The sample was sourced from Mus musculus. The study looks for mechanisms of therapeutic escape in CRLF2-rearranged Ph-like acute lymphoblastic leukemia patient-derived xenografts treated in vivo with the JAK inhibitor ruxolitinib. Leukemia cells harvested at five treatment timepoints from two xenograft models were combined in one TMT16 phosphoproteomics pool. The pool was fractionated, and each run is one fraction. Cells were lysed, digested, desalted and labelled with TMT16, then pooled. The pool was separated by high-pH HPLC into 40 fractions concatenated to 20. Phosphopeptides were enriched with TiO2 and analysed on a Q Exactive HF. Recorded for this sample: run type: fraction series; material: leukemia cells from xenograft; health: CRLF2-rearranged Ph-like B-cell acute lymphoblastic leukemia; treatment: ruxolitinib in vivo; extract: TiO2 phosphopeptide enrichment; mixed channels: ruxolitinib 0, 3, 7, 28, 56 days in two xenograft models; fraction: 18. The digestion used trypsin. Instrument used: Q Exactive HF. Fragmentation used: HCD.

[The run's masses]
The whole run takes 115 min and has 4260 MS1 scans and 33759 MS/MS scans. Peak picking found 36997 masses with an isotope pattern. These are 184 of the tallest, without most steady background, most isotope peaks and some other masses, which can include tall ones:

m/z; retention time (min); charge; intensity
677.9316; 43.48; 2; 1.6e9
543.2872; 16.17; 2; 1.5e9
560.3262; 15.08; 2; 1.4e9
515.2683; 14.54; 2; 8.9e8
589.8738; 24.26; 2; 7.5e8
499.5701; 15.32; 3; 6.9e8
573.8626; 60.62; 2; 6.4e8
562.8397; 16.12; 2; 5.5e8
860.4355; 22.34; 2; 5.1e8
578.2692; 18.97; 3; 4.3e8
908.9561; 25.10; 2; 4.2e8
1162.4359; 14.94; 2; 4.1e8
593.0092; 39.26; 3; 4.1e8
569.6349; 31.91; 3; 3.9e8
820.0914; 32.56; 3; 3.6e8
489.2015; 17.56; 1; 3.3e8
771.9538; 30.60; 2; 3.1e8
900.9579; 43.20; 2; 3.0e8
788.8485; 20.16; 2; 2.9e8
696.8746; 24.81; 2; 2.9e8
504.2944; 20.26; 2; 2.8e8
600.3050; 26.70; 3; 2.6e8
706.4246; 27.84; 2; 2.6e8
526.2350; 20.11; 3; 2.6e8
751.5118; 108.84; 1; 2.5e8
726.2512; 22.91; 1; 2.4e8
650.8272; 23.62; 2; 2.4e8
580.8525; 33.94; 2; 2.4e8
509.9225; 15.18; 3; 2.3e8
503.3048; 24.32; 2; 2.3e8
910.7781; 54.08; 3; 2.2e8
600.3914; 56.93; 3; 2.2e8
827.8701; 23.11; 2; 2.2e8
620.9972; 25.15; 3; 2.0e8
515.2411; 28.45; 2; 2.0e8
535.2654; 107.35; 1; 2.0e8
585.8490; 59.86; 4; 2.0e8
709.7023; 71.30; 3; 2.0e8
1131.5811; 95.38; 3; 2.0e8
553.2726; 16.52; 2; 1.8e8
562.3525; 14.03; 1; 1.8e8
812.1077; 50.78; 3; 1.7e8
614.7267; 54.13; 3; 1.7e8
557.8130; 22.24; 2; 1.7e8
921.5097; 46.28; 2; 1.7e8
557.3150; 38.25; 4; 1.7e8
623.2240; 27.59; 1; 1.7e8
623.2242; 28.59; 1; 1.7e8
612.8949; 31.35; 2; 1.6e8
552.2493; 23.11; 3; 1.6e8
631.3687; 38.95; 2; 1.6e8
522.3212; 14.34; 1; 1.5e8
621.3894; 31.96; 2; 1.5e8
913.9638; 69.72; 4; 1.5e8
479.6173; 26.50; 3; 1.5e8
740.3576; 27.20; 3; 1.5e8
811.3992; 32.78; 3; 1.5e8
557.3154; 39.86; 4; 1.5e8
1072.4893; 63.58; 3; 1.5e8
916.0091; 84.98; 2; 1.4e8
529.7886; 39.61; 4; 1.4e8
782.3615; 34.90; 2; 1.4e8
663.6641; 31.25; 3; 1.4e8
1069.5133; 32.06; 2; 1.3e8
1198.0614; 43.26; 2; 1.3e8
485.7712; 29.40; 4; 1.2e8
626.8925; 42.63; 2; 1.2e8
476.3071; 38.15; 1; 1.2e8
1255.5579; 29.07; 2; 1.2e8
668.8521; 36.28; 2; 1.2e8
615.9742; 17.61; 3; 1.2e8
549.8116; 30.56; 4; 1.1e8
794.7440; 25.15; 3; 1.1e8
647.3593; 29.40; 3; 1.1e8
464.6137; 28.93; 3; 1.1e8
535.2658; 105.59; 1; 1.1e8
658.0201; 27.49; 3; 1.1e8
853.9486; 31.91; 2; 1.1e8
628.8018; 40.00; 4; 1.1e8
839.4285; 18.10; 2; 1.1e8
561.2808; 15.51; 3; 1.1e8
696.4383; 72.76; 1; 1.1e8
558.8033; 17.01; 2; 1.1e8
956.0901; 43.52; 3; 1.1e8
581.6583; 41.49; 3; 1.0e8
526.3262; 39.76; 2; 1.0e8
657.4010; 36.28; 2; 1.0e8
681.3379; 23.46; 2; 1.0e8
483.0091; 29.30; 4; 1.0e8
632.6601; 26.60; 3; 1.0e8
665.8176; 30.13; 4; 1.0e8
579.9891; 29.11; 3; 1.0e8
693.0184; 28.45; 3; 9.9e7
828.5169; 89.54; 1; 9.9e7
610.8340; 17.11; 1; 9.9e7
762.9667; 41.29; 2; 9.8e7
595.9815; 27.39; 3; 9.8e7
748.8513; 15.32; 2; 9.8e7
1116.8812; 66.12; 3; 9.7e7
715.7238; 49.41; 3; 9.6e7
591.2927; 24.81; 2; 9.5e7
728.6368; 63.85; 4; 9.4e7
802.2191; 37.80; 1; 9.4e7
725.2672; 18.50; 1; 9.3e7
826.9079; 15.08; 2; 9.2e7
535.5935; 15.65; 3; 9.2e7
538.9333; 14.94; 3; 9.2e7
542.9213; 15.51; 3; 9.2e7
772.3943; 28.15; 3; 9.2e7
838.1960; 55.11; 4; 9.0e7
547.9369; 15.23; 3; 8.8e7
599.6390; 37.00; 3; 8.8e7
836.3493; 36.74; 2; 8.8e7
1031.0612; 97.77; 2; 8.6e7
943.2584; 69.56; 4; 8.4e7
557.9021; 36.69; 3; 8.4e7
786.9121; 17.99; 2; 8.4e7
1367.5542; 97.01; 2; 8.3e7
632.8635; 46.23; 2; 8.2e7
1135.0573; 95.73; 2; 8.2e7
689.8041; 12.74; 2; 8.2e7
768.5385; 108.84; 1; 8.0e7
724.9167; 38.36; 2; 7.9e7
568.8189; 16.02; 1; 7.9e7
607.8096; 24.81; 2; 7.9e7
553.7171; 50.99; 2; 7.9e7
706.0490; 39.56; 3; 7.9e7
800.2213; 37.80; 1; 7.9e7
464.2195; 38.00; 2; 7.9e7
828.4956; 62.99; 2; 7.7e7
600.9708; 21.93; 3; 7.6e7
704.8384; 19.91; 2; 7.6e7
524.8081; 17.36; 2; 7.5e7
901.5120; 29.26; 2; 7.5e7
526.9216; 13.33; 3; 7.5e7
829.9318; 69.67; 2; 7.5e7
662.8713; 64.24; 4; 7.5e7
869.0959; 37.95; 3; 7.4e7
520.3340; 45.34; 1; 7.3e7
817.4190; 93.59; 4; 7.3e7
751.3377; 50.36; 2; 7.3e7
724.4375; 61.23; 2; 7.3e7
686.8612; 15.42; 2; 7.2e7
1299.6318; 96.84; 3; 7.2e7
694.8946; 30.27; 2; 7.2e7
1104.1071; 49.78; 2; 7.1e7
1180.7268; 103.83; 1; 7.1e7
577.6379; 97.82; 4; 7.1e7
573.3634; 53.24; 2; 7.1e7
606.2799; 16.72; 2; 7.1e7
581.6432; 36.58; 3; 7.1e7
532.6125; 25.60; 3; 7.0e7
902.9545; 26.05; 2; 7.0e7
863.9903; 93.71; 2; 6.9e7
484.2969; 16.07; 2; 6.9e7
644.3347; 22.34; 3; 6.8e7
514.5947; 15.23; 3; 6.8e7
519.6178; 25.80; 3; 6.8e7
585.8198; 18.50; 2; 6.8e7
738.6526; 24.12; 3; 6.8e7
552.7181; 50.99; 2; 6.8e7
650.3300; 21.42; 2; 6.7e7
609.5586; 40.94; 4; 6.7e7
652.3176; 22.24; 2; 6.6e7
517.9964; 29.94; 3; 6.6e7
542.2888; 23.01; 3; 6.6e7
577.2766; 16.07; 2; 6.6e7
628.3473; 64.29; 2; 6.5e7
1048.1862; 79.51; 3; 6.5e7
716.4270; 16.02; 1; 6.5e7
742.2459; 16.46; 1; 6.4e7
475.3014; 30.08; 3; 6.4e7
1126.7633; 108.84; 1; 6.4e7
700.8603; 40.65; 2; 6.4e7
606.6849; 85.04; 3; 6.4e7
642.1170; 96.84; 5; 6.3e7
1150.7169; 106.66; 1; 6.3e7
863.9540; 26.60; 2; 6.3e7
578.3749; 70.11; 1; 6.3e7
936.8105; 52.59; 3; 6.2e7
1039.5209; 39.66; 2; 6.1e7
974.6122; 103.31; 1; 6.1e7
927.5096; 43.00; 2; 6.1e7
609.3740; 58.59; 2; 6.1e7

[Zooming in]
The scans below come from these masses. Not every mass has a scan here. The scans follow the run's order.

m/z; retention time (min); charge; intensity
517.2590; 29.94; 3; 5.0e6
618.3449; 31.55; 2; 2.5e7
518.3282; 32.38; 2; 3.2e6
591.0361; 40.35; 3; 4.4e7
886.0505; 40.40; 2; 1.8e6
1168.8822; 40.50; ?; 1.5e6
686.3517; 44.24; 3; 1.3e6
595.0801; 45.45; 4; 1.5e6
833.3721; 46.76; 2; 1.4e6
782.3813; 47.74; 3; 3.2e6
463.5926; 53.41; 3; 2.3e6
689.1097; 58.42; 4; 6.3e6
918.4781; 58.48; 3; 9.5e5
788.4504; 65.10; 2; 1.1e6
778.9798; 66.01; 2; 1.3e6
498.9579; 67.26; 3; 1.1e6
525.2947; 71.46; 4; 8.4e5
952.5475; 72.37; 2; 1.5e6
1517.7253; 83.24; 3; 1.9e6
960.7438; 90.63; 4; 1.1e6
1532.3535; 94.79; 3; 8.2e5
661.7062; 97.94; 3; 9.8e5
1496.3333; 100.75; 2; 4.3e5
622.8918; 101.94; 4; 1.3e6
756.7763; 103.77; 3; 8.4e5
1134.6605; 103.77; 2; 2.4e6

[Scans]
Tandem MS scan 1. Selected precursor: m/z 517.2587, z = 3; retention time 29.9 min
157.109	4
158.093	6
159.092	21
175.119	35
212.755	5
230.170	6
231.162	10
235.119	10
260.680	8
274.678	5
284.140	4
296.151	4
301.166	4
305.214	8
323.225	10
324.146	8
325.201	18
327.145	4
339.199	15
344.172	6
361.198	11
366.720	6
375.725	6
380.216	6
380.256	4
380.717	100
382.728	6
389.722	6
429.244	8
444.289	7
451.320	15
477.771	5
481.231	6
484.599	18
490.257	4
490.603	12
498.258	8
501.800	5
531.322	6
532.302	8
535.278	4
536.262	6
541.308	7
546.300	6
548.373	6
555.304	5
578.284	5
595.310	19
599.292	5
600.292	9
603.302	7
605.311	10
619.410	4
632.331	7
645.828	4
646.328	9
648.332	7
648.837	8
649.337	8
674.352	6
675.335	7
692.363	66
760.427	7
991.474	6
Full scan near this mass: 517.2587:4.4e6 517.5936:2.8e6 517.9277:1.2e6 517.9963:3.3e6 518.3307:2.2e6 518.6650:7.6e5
Peak annotations:
ion	m/z
y1 +R	175.119
y2 +W	361.198
y3 +H	498.258
y4 +P	595.310
y5 +P	692.363
b1++ +(+304.21)-R	231.162
b2++ +S	274.678
b3++ +E	339.199
y1-H2O	157.109
y1-NH3	158.093
y2-NH3	344.172
y3-NH3	481.231
y4-NH3	578.284
y5-NH3	675.335
y8-H3PO4	991.474
b2-NH3	531.322
b4-H3PO4	760.427
b4-H3PO4++	380.717
b5-H3PO4++	429.244
b6-H3PO4++	477.771
b7-H3PO4++	546.300
prec-H3PO4+++	484.599
int. PH	235.119
int. HW-CO	296.151
int. HW	324.146
Imm-W	159.092
cleaved tag	305.214
ID: (+304.21)-RSET(+79.97)PPHWR 0.99

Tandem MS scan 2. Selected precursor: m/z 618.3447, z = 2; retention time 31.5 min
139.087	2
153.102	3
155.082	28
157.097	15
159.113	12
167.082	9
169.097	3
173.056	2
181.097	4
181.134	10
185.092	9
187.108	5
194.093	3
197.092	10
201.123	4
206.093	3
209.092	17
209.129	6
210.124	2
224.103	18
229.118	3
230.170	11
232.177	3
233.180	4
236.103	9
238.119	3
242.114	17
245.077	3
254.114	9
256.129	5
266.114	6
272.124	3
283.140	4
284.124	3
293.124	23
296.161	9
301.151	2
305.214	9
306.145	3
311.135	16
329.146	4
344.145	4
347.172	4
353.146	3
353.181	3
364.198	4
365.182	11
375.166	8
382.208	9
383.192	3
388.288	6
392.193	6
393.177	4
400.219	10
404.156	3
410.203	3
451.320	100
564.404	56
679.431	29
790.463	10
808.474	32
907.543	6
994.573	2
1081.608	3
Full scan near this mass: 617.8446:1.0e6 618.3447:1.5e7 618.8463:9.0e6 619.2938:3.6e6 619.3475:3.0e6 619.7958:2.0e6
Peak annotations:
ion	m/z
y1 +K(+304.21)	451.320
y2 +I	564.404
y3 +D	679.431
y4 +E	808.474
y5 +V	907.543
y6 +S	994.573
y7 +S	1081.608
b2 +GP	155.082
b3 +S	242.114
b4 +S	329.146
y4-H2O	790.463
b3-H2O	224.103
b4-H2O	311.135
b5-H2O	410.203
a4	301.151
int. PS-CO	157.097
int. SV-CO	159.113
int. PS-H2O	167.082
int. SV-H2O	169.097
int. PS	185.092
int. SV	187.108
int. VE-CO	201.123
int. VE	229.118
int. ED	245.077
int. PSS-H2O	254.114
int. PSS	272.124
int. VED	344.145
cleaved tag	305.214
ID: GPSSVEDIK(+304.21) 0.99

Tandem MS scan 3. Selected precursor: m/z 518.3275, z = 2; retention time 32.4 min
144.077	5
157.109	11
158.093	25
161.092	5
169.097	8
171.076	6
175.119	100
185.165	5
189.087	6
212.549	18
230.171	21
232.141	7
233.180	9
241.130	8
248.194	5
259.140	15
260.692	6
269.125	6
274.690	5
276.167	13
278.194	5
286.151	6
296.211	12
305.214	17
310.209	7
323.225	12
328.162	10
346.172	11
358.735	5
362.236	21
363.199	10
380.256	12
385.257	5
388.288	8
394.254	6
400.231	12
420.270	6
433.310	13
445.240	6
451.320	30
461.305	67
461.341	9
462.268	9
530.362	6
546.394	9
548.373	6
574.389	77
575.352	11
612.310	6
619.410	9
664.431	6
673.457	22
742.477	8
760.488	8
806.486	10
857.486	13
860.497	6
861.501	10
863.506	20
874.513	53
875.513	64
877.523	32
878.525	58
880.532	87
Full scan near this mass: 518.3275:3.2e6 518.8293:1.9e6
Peak annotations:
ion	m/z
y1 +R	175.119
y2 +T	276.167
y3 +S	363.199
y4 +V	462.268
y5 +I	575.352
b1 +(+304.21)-G	362.236
b2 +V	461.305
b3 +I	574.389
b4 +V	673.457
b5 +S	760.488
y1-H2O	157.109
y1-NH3	158.093
y2-NH3	259.140
y3-NH3	346.172
y4-NH3	445.240
b5-H2O	742.477
a2	433.310
a3	546.394
cleaved tag	305.214
ID: (+304.21)-GVIVSTR 0.99

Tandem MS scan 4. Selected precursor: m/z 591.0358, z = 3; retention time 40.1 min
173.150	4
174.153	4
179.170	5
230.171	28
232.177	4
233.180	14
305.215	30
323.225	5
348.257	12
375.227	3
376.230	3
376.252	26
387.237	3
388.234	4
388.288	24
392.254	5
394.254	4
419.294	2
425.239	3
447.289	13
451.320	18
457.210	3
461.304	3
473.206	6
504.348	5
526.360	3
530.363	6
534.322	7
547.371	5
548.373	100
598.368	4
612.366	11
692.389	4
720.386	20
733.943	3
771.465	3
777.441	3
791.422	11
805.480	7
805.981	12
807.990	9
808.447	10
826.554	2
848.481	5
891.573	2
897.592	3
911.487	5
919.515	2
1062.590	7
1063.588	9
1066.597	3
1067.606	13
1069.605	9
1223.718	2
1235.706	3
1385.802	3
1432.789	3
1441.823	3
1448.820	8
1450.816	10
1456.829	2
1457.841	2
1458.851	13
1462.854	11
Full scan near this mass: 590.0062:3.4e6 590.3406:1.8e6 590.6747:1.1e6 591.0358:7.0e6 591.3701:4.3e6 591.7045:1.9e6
Peak annotations:
ion	m/z
y1 +K(+304.21)	451.320
y2 +P	548.373
y4++ +AK(+304.21)	526.360
b1 +(+304.21)-A	376.252
b2 +A	447.289
b3 +S	534.322
b5 +GE	720.386
b6 +A	791.422
b7 +K(+304.21)	1223.718
b7++	612.366
y2-H2O	530.363
a1	348.257
a2	419.294
a5	692.389
cleaved tag	305.215
ID: (+304.21)-AASGEAK(+304.21)PK(+304.21) 0.99

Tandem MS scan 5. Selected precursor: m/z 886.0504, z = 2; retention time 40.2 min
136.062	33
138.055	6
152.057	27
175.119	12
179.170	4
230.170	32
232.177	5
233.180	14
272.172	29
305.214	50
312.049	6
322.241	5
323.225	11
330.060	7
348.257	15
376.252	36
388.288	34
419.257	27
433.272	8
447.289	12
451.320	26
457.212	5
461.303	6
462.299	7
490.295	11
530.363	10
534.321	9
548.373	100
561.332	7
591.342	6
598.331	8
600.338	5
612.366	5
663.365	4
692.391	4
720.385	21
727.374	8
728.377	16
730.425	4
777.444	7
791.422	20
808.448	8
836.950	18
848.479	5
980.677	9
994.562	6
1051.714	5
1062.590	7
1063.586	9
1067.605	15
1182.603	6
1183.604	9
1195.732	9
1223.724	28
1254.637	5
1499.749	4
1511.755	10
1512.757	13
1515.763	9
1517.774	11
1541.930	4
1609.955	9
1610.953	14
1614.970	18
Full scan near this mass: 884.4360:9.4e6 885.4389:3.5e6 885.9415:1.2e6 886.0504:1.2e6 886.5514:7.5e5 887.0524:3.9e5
The same neutral mass as scan 4, at another charge and at about the same time. Shared peaks include scan 4's b2, b3, b5, b6, b7, b7++, y1 and y2.
Peak annotations:
ion	m/z
y1 +K(+304.21)	451.320
y2 +P	548.373
y3 +K(+304.21)	980.677
y4 +A	1051.714
b1 +(+304.21)-A	376.252
b2 +A	447.289
b3 +S	534.321
b4 +G	591.342
b5 +E	720.385
b6 +A	791.422
b7 +K(+304.21)	1223.724
b7++	612.366
y2-H2O	530.363
a1	348.257
a5	692.391
a7	1195.732
cleaved tag	305.214
ID: (+304.21)-AASGEAK(+304.21)PK(+304.21) 0.99

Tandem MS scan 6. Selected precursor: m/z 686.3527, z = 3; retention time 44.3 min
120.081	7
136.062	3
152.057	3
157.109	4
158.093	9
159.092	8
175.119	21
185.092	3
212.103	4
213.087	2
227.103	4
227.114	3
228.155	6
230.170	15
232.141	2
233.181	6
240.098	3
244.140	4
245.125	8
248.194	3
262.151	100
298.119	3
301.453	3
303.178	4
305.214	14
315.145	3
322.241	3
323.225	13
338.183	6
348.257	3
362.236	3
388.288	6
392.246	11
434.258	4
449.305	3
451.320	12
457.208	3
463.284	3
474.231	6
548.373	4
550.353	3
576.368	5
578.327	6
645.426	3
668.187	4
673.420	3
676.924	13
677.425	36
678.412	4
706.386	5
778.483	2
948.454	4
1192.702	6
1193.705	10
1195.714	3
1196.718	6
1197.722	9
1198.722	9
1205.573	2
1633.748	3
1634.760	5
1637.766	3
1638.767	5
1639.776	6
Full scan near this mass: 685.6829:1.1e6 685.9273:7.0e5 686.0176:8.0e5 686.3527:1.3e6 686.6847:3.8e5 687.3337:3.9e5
Peak annotations: -
ID: unknown

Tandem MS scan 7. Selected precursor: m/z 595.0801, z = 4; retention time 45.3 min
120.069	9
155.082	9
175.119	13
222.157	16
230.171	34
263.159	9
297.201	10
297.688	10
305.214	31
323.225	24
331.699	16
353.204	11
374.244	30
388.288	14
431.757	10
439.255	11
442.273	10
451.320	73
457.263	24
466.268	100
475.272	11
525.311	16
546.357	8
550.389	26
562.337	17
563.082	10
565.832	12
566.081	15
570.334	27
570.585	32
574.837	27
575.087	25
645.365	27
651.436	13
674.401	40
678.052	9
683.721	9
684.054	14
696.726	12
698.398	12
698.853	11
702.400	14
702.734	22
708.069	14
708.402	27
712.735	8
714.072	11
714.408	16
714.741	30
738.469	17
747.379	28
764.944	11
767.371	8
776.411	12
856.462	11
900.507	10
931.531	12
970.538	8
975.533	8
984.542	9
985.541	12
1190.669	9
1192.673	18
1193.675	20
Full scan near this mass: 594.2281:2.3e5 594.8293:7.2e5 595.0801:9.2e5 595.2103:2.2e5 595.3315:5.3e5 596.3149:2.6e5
Peak annotations:
ion	m/z
y1 +K(+304.21)	451.320
y2 +V	550.389
y3 +T	651.436
y4 +S	738.469
y9++	674.401
b3++ +(+304.21)-RSN	331.699
b5++ +LS	431.757
b3-NH3	645.365
b6-H3PO4	931.531
b6-H3PO4++	466.268
prec-H3PO4++++	570.334
cleaved tag	305.214
prec-H3PO4++++ 13C	570.585
ID: (+304.21)-RSNLSS(+79.97)PVRQESTVK(+304.21) selected as M+1 0.85

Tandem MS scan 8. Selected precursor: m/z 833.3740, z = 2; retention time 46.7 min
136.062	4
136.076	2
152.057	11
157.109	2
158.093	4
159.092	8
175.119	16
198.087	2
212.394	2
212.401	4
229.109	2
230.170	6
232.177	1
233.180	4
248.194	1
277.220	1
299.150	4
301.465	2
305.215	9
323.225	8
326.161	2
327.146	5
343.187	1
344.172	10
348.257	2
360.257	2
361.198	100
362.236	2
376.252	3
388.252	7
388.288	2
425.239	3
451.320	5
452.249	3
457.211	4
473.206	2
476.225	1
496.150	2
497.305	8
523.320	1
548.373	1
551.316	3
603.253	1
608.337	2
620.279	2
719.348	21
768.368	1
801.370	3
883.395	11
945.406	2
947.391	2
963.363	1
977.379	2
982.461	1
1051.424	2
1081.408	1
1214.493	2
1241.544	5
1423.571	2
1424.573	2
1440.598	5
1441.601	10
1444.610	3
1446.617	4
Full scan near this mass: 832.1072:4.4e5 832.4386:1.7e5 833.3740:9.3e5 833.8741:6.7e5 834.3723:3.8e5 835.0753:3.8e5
Peak annotations:
ion	m/z
y1 +R	175.119
y2 +W	361.198
y3 +D	476.225
y5 +GS	620.279
y6 +V	719.348
y9 +GC(+57.02)D	1051.424
y10 +Y	1214.493
b1 +(+304.21)-M(+15.99)	452.249
b5	947.391
y1-H2O	157.109
y1-NH3	158.093
y2-H2O	343.187
y2-NH3	344.172
y5-NH3	603.253
y8-NH3	977.379
b2-CH4SO	551.316
b3-CH4SO	608.337
b4-CH4SO	768.368
b5-CH4SO	883.395
b6-CH4SO	982.461
b9-CH4SO	1241.544
prec-CH4SO++	801.370
int. YGC(+57.02)D	496.150
Imm-Y	136.076
Imm-W	159.092
cleaved tag	305.215
ID: (+304.21)-M(+15.99)YGC(+57.02)DVGSDWR 0.99

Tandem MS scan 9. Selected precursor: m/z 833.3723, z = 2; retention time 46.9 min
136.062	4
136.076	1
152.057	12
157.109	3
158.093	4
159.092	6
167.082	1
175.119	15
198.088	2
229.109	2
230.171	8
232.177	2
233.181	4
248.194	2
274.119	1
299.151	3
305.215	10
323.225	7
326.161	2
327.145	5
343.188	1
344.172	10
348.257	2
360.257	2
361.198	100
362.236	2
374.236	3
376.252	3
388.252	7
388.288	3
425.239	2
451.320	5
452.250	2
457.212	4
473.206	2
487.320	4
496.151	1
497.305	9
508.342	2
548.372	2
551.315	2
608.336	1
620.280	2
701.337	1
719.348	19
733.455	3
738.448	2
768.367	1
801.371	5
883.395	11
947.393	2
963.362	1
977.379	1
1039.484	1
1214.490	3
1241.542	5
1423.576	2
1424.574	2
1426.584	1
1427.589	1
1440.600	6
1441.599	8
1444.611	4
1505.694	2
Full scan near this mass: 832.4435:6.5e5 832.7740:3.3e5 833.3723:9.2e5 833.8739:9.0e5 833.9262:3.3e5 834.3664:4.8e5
Same precursor as scan 8 and at about the same time. The peaks in common include that scan's b1, b5, y1, y2, y5, y6 and y10.
Peak annotations:
ion	m/z
y1 +R	175.119
y2 +W	361.198
y5 +GSD	620.280
y6 +V	719.348
y10	1214.490
b1 +(+304.21)-M(+15.99)	452.250
b5	947.393
y1-H2O	157.109
y1-NH3	158.093
y2-H2O	343.188
y2-NH3	344.172
y6-H2O	701.337
y8-NH3	977.379
b2-CH4SO	551.315
b3-CH4SO	608.336
b4-CH4SO	768.367
b5-CH4SO	883.395
b7-CH4SO	1039.484
b9-CH4SO	1241.542
prec-CH4SO++	801.371
int. YGC(+57.02)D	496.151
Imm-Y	136.076
Imm-W	159.092
cleaved tag	305.215
ID: (+304.21)-M(+15.99)YGC(+57.02)DVGSDWR 0.99

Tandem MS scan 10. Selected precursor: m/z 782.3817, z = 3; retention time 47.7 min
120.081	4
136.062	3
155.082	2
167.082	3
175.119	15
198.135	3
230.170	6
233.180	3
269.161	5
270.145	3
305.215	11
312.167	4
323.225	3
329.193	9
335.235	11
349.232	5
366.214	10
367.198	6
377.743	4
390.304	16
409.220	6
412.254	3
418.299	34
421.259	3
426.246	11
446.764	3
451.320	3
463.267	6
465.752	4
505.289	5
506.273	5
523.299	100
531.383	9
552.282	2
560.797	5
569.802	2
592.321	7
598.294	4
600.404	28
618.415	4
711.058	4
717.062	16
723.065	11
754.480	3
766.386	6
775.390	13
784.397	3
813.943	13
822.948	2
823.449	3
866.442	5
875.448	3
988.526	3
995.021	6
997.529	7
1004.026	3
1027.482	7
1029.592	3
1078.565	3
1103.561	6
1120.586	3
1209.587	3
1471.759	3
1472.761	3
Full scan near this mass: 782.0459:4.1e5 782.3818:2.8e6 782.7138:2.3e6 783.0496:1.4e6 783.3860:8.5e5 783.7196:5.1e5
Peak annotations:
ion	m/z
y1 +R	175.119
y3 +PG	329.193
y4 +P	426.246
y5 +P	523.299
b1 +(+304.21)-I	418.299
b2 +I	531.383
y3-NH3	312.167
y4-NH3	409.220
y5-NH3	506.273
y6-H3PO4	592.321
y11-H3PO4	1120.586
y11-H3PO4++	560.797
y16-H3PO4++	775.390
b3-H3PO4	600.404
b5-H3PO4	754.480
b8-H3PO4	1029.592
a1	390.304
int. PG	155.082
cleaved tag	305.215
ID: (+304.21)-IIS(+79.97)PGSSTPSSTRS(+79.97)PPPGR 0.95

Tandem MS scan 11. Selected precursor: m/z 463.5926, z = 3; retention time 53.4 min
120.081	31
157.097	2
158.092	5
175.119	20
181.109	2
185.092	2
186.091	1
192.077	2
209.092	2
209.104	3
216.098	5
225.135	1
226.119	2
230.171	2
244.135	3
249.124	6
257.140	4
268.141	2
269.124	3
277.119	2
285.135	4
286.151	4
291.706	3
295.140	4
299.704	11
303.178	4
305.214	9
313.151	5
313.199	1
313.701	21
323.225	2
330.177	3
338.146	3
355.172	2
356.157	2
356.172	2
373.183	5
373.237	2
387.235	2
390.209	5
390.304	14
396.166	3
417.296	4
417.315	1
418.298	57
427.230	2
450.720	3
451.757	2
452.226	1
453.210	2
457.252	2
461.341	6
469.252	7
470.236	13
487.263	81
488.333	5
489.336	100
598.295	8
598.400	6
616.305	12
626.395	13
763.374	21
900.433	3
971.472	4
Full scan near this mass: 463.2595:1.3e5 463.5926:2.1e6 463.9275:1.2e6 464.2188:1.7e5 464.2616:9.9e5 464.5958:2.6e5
Peak annotations:
ion	m/z
y1 +R	175.119
y2 +Q	303.178
y3 +S	390.209
y4 +P	487.263
y4++	244.135
y5 +E	616.305
y6 +F	763.374
y7 +H	900.433
y7++	450.720
y8 +A	971.472
b1 +(+304.21)-L	418.298
b2 +A	489.336
b3 +H	626.395
b3++	313.701
b4++ +F	387.235
b5++ +E	451.757
y1-NH3	158.092
y2-NH3	286.151
y3-NH3	373.183
y4-H2O	469.252
y4-NH3	470.236
y5-H2O	598.295
a1	390.304
a2	461.341
a3	598.400
int. PS-CO	157.097
int. AH-CO	181.109
int. PS	185.092
int. AH	209.104
int. SQ	216.098
int. FE-CO	249.124
int. HF-CO	257.140
int. FE	277.119
int. HF	285.135
int. PSQ-H2O	295.140
int. PSQ	313.151
int. AHF	356.172
Imm-F	120.081
cleaved tag	305.214
ID: (+304.21)-LAHFEPSQR 0.99

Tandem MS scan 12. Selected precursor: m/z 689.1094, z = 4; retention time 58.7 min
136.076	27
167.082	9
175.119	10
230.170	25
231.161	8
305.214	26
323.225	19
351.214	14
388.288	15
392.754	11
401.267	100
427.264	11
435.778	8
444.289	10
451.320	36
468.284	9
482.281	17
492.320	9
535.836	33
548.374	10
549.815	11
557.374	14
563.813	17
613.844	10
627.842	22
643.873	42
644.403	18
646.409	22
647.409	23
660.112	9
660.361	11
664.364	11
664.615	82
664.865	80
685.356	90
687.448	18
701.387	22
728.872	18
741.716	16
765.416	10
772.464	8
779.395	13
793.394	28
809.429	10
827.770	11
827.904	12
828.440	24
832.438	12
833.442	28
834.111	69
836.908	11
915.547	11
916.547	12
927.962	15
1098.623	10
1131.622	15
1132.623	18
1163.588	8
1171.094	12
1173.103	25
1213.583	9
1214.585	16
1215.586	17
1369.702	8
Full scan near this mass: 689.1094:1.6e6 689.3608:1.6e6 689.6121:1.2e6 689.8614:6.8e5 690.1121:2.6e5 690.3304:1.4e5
Peak annotations:
ion	m/z
y1 +K(+304.21)	451.320
y4++ +PPR	401.267
b1++ +(+304.21)-R	231.161
b6++	482.281
b7++ +Y	563.813
b8++ +Q	627.842
b9 +D	1369.702
b9++	685.356
b10++ +S	728.872
b11++ +E	793.394
b12++ +S	836.908
y3-NH3	687.448
y4-NH3++	392.754
y5-H3PO4++	435.778
y6-H3PO4++	492.320
y7-H3PO4++	535.836
y9-H3PO4++	643.873
y10-H3PO4++	701.387
y11-H3PO4++	765.416
b2-NH3	557.374
b3-NH3	644.403
b4-NH3	772.464
b12-H2O++	827.904
b14-H3PO4++	927.962
prec-H3PO4++++	664.615
int. PPR	351.214
Imm-Y	136.076
cleaved tag	305.214
prec-H3PO4++++ 13C	664.865
ID: (+304.21)-RLSQSSYQDSESLS(+79.97)PPRK(+304.21) 0.99

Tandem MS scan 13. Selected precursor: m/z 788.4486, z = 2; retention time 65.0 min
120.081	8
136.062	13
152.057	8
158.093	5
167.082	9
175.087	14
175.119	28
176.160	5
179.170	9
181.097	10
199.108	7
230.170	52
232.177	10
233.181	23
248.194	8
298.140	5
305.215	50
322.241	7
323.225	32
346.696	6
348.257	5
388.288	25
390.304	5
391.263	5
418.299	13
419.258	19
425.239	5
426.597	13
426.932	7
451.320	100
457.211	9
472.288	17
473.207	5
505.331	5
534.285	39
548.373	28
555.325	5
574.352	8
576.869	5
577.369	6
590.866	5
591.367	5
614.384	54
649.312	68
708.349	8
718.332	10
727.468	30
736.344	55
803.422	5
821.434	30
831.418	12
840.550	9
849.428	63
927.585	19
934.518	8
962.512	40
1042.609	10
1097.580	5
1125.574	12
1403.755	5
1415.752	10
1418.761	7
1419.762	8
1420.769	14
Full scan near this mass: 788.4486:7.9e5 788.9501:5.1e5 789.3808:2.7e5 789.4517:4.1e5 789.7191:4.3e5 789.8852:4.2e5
Peak annotations:
ion	m/z
y1 +K(+304.21)	451.320
y2 +Y	614.384
y3 +L	727.468
y4 +L	840.550
y5 +S	927.585
y6 +D	1042.609
b1 +(+304.21)-N	419.258
b2 +D	534.285
b3 +D	649.312
b4 +S	736.344
b5 +L	849.428
b6 +L	962.512
b7 +Y	1125.574
b4-H2O	718.332
b5-H2O	831.418
a1	391.263
a4	708.349
a5	821.434
a6	934.518
a7	1097.580
cleaved tag	305.215
ID: (+304.21)-NDDSLLYK(+304.21) 0.99

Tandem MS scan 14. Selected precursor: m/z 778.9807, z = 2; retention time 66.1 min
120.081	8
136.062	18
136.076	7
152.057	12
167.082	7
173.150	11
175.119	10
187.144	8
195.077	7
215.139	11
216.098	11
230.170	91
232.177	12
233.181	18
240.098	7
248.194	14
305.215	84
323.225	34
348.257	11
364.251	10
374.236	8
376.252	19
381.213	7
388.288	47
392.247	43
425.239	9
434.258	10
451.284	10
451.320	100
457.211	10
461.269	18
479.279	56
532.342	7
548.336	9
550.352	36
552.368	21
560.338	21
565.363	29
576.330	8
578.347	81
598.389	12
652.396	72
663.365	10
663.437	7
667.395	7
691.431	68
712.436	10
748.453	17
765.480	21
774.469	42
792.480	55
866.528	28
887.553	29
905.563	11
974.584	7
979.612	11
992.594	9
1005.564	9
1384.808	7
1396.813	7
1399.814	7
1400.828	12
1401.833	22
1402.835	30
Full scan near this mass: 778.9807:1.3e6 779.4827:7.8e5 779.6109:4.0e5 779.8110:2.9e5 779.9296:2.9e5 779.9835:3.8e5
Peak annotations:
ion	m/z
y1 +K(+304.21)	451.320
y2 +N	565.363
y3 +S	652.396
y4 +I	765.480
y5 +T	866.528
y6 +L	979.612
b1 +(+304.21)-S	392.247
b2 +S	479.279
b3 +V	578.347
b4 +L	691.431
b5 +T	792.480
b6 +I	905.563
b7 +S	992.594
y2-NH3	548.336
y4-NH3	748.453
y4-H2O++	374.236
b2-H2O	461.269
b3-H2O	560.338
b5-H2O	774.469
b6-H2O	887.553
b7-H2O	974.584
a1	364.251
a2	451.284
a3	550.352
a4	663.437
int. LT-CO	187.144
int. LT	215.139
cleaved tag	305.215
ID: (+304.21)-SSVLTISNK(+304.21) 0.99

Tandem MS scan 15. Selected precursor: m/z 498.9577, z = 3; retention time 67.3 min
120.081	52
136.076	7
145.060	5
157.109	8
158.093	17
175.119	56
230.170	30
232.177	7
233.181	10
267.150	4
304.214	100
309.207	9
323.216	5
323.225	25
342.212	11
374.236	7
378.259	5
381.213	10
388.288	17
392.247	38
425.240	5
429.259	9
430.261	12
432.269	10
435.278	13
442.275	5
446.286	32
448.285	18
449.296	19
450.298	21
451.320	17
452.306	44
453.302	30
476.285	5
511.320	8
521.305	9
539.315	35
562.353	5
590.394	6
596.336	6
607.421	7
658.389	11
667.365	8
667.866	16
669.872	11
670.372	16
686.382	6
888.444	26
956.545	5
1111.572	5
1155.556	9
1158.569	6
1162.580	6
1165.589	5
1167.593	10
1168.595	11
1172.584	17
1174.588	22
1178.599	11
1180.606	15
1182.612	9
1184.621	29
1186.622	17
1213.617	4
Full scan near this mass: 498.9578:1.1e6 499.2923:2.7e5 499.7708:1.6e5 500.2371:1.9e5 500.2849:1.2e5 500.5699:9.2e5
Peak annotations:
ion	m/z
y1 +R	175.119
y2 +K(+304.21)	607.421
y2++	304.214
y5 +FSD	956.545
b1 +(+304.21)-S	392.247
b2 +F	539.315
b3 +F	686.382
b5 +SD	888.444
y1-H2O	157.109
y1-NH3	158.093
y2-NH3	590.394
b2-H2O	521.305
a2	511.320
a3	658.389
Imm-F	120.081
ID: (+304.21)-SFFSDK(+304.21)R 0.55

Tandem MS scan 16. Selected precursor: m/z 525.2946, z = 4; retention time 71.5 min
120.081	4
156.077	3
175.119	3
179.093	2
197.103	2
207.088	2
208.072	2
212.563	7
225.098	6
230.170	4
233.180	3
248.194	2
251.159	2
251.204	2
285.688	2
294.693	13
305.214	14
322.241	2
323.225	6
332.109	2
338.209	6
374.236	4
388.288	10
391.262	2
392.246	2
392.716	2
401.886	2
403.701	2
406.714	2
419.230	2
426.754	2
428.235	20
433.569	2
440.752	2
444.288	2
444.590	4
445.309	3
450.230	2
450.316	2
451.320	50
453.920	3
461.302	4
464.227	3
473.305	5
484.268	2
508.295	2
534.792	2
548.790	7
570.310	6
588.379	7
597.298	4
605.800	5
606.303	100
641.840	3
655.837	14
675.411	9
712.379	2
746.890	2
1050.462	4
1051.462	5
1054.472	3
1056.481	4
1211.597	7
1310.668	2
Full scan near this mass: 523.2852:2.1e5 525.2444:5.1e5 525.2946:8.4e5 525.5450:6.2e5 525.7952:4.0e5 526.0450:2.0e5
Peak annotations:
ion	m/z
y1 +K(+304.21)	451.320
y2 +H	588.379
y2++	294.693
y3 +S	675.411
y3++	338.209
y5++ +VI	444.288
b5++	440.752
b6++ +S	484.268
b7++ +E	548.790
b8 +D	1211.597
b8++	606.303
b9 +V	1310.668
b9++	655.837
b10++ +I	712.379
b8-H2O++	597.298
b11-H2O++	746.890
int. SH-CO	197.103
int. SH-H2O	207.088
int. SH	225.098
int. SED	332.109
Imm-F	120.081
cleaved tag	305.214
ID: (+304.21)-RQGSFSEDVISHK(+304.21) 0.99

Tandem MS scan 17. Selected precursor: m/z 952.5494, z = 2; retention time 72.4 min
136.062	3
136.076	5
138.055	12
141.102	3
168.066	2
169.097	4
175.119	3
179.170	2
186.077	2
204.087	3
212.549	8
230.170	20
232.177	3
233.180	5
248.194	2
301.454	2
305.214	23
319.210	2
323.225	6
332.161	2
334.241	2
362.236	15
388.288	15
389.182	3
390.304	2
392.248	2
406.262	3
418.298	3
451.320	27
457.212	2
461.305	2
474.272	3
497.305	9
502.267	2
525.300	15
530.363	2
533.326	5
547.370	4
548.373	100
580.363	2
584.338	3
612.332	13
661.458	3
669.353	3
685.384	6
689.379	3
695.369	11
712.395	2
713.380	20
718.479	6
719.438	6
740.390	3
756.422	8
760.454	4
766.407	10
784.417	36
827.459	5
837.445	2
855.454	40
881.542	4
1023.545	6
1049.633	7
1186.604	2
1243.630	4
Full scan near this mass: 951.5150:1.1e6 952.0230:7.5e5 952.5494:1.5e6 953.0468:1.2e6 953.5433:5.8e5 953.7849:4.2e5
Peak annotations:
ion	m/z
y1 +K(+304.21)	451.320
y2 +P	548.373
y3 +L	661.458
y4 +G	718.479
y5 +Y	881.542
y7 +PA	1049.633
b1 +(+304.21)-G	362.236
b2 +Y	525.300
b3 +S	612.332
b4 +T	713.380
b5 +A	784.417
b6 +A	855.454
b8 +PA	1023.545
b9 +Y	1186.604
b10 +G	1243.630
y2-H2O	530.363
b4-H2O	695.369
b5-H2O	766.407
b6-H2O	837.445
a1	334.241
a2	497.305
a3	584.338
a4	685.384
a5	756.422
a6	827.459
int. AP-CO	141.102
int. AP	169.097
int. PAY	332.161
int. PAYG	389.182
int. PAYGL	502.267
Imm-Y	136.076
cleaved tag	305.214
ID: (+304.21)-GYSTAAPAYGLPK(+304.21) 0.90

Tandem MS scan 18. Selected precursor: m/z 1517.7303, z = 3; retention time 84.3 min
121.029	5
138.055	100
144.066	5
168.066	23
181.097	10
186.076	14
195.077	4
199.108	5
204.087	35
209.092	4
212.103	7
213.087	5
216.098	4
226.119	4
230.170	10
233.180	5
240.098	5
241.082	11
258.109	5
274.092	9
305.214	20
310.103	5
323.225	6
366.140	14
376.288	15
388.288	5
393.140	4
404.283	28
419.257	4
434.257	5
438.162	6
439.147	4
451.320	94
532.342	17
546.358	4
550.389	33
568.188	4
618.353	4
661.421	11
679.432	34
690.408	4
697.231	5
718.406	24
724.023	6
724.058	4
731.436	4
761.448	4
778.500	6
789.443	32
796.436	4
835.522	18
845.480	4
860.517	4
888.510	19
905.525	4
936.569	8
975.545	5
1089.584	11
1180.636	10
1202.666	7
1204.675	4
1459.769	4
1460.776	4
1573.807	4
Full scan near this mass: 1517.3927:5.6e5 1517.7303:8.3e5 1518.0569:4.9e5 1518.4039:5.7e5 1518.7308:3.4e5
Peak annotations: -
ID: unassigned

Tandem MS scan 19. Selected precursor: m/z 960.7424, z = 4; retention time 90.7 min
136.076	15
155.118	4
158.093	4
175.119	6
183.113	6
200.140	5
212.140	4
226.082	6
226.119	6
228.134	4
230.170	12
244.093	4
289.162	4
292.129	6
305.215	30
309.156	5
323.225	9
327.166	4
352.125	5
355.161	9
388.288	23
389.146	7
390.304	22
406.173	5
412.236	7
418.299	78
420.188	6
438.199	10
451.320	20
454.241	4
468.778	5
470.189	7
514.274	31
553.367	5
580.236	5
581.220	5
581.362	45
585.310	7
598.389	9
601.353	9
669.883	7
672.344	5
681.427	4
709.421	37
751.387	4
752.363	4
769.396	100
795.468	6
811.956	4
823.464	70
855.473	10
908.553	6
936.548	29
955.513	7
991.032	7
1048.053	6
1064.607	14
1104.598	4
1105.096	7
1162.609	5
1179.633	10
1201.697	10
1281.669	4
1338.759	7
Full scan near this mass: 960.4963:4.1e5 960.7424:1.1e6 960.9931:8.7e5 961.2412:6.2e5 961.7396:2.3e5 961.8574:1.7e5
Peak annotations:
ion	m/z
y1 +R	175.119
y3 +GG	289.162
y5 +PQ	514.274
y6 +A	585.310
y7 +S	672.344
y8 +P	769.396
y9 +K(+304.21)	1201.697
y9++	601.353
y10 +H	1338.759
y10++	669.883
y13++ +GVQ	811.956
y14++ +S	855.473
y16++ +AE	955.513
y17++ +A	991.032
y18++ +N	1048.053
y19++ +L	1104.598
b1 +(+304.21)-I	418.299
b2 +Y	581.362
b3 +Q	709.421
b4 +N	823.464
b5 +I	936.548
b6 +Q	1064.607
b7 +D	1179.633
y1-NH3	158.093
y8-H2O	751.387
y8-NH3	752.363
y23-H3PO4++	1281.669
b7-NH3	1162.609
a1	390.304
a2	553.367
a3	681.427
a4	795.468
a5	908.553
int. NI-CO	200.140
int. PQ	226.119
int. NI	228.134
int. QD	244.093
int. YQ	292.129
int. YQN	406.173
Imm-Y	136.076
cleaved tag	305.215
y19++ 13C	1105.096
ID: (+304.21)-IYQNIQDGS(+79.97)LDLNAAESGVQHK(+304.21)PSAPQGGR selected as M+1 0.90

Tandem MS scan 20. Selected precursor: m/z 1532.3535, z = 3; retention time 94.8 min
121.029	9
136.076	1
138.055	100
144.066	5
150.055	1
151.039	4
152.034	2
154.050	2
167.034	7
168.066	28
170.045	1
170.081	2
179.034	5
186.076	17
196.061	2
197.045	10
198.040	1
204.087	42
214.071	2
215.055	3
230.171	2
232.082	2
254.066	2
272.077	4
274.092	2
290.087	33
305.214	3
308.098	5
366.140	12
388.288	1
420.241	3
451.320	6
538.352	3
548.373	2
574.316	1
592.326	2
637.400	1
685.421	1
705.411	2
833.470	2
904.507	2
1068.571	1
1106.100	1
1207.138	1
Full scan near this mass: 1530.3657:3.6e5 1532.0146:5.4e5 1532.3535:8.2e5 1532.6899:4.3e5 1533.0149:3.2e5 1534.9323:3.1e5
Peak annotations: -
ID: no confident match

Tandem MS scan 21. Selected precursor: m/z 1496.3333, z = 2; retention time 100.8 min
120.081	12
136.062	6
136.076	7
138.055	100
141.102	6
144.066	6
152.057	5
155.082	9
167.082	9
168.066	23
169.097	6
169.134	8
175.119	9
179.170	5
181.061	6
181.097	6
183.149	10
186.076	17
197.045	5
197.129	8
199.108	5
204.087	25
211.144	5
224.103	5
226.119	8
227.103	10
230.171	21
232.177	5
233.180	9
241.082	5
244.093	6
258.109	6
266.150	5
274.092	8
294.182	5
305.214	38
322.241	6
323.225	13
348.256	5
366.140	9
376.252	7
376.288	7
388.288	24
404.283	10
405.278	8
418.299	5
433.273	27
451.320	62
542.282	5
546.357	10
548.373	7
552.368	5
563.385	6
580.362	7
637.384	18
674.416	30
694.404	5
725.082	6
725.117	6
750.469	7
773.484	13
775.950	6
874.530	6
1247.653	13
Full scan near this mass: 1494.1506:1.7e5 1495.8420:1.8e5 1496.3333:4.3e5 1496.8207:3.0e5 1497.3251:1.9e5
Peak annotations:
ion	m/z
y1 +K(+304.21)	451.320
y2 +E	580.362
y3 +G	637.384
y4 +L	750.469
b1 +(+304.21)-Q	433.273
b2 +L	546.357
b3 +Q	674.416
b4 +V	773.484
b5 +T	874.530
b9	1247.653
a1	405.278
int. PITTE	542.282
cleaved tag	305.214
ID: (+304.21)-QLQVTNSGDIPEPITTEILGEK(+304.21) selected as M+1 0.90

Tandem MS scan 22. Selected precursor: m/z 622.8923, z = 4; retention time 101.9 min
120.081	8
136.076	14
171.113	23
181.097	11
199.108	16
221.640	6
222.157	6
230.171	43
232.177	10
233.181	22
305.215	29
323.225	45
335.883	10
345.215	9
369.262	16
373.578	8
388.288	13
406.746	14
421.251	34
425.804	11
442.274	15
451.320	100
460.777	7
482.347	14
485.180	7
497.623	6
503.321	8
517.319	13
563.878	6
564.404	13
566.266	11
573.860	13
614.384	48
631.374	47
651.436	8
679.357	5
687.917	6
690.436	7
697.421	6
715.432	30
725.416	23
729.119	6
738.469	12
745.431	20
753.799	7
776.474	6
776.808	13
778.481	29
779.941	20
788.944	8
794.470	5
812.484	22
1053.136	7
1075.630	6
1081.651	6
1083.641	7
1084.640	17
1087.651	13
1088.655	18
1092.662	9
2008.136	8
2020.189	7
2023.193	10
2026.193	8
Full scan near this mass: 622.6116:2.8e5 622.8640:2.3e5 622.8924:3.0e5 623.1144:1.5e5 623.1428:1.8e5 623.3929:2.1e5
Peak annotations:
ion	m/z
y1 +K(+304.21)	451.320
y2 +L	564.404
y3 +S	651.436
y4 +S	738.469
y8	1092.662
b1++ +(+304.21)-K(+304.21)	369.262
b2++ +L	425.804
b3++ +L	482.347
b4++ +Y	563.878
y8-NH3	1075.630
b6-NH3++	690.436
Imm-Y	136.076
cleaved tag	305.215
ID: (+304.21)-K(+304.21)LLYNRPGTVSSLK(+304.21) 0.99

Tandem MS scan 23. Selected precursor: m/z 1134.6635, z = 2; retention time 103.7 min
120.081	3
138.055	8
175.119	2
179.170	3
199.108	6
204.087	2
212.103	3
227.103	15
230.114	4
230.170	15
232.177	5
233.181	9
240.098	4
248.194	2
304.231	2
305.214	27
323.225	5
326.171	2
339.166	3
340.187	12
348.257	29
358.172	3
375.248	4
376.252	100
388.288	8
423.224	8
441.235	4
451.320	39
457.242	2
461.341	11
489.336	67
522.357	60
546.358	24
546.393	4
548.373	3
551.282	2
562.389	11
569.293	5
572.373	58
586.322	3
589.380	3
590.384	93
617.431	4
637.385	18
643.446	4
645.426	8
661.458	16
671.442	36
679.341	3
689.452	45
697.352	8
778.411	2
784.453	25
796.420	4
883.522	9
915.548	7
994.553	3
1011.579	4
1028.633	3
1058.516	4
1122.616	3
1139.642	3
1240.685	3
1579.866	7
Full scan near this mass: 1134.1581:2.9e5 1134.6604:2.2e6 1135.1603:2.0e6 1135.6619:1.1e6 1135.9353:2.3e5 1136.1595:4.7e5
Peak annotations:
ion	m/z
y1 +K(+304.21)	451.320
y2 +A	522.357
y3 +D	637.385
y4 +F	784.453
y5 +V	883.522
y6 +Q	1011.579
y7 +Q	1139.642
y8 +T	1240.685
y11 +PEL	1579.866
b1 +(+304.21)-A	376.252
b2 +L	489.336
b3 +T	590.384
b4 +V	689.452
b6 +PE	915.548
b7 +L	1028.633
y6-NH3	994.553
y7-NH3	1122.616
b3-H2O	572.373
b4-H2O	671.442
a1	348.257
a2	461.341
a3	562.389
a4	661.458
int. PE-CO	199.108
int. TQ-H2O	212.103
int. PE	227.103
int. TQ	230.114
int. VPE	326.171
int. PEL	340.187
int. TQQ	358.172
int. PELT	441.235
int. TQQV	457.242
int. PELTQ	569.293
int. PELTQQ	697.352
Imm-F	120.081
cleaved tag	305.214
ID: (+304.21)-ALTVPELTQQVFDAK(+304.21) 0.99

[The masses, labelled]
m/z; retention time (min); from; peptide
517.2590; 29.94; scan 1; (+304.21)-RSET(+79.97)PPHWR
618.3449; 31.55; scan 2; GPSSVEDIK(+304.21)
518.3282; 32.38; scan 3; (+304.21)-GVIVSTR
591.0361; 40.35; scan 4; (+304.21)-AASGEAK(+304.21)PK(+304.21)
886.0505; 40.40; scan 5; (+304.21)-AASGEAK(+304.21)PK(+304.21)
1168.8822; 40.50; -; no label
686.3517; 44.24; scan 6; no label
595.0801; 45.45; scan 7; (+304.21)-RSNLSS(+79.97)PVRQESTVK(+304.21) selected as M+1
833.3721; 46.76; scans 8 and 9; (+304.21)-M(+15.99)YGC(+57.02)DVGSDWR
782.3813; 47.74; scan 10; (+304.21)-IIS(+79.97)PGSSTPSSTRS(+79.97)PPPGR
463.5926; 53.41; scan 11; (+304.21)-LAHFEPSQR
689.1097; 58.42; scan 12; (+304.21)-RLSQSSYQDSESLS(+79.97)PPRK(+304.21)
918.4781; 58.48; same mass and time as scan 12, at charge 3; (+304.21)-RLSQSSYQDSESLS(+79.97)PPRK(+304.21)
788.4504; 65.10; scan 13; (+304.21)-NDDSLLYK(+304.21)
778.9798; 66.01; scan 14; (+304.21)-SSVLTISNK(+304.21)
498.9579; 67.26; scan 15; (+304.21)-SFFSDK(+304.21)R (uncertain)
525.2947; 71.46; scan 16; (+304.21)-RQGSFSEDVISHK(+304.21)
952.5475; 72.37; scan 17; (+304.21)-GYSTAAPAYGLPK(+304.21)
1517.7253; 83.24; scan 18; no label
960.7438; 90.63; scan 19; (+304.21)-IYQNIQDGS(+79.97)LDLNAAESGVQHK(+304.21)PSAPQGGR selected as M+1
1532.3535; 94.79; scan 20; no label
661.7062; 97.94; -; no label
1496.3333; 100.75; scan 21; (+304.21)-QLQVTNSGDIPEPITTEILGEK(+304.21) selected as M+1
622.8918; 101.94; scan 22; (+304.21)-K(+304.21)LLYNRPGTVSSLK(+304.21)
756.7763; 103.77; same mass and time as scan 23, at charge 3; (+304.21)-ALTVPELTQQVFDAK(+304.21)
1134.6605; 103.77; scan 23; (+304.21)-ALTVPELTQQVFDAK(+304.21)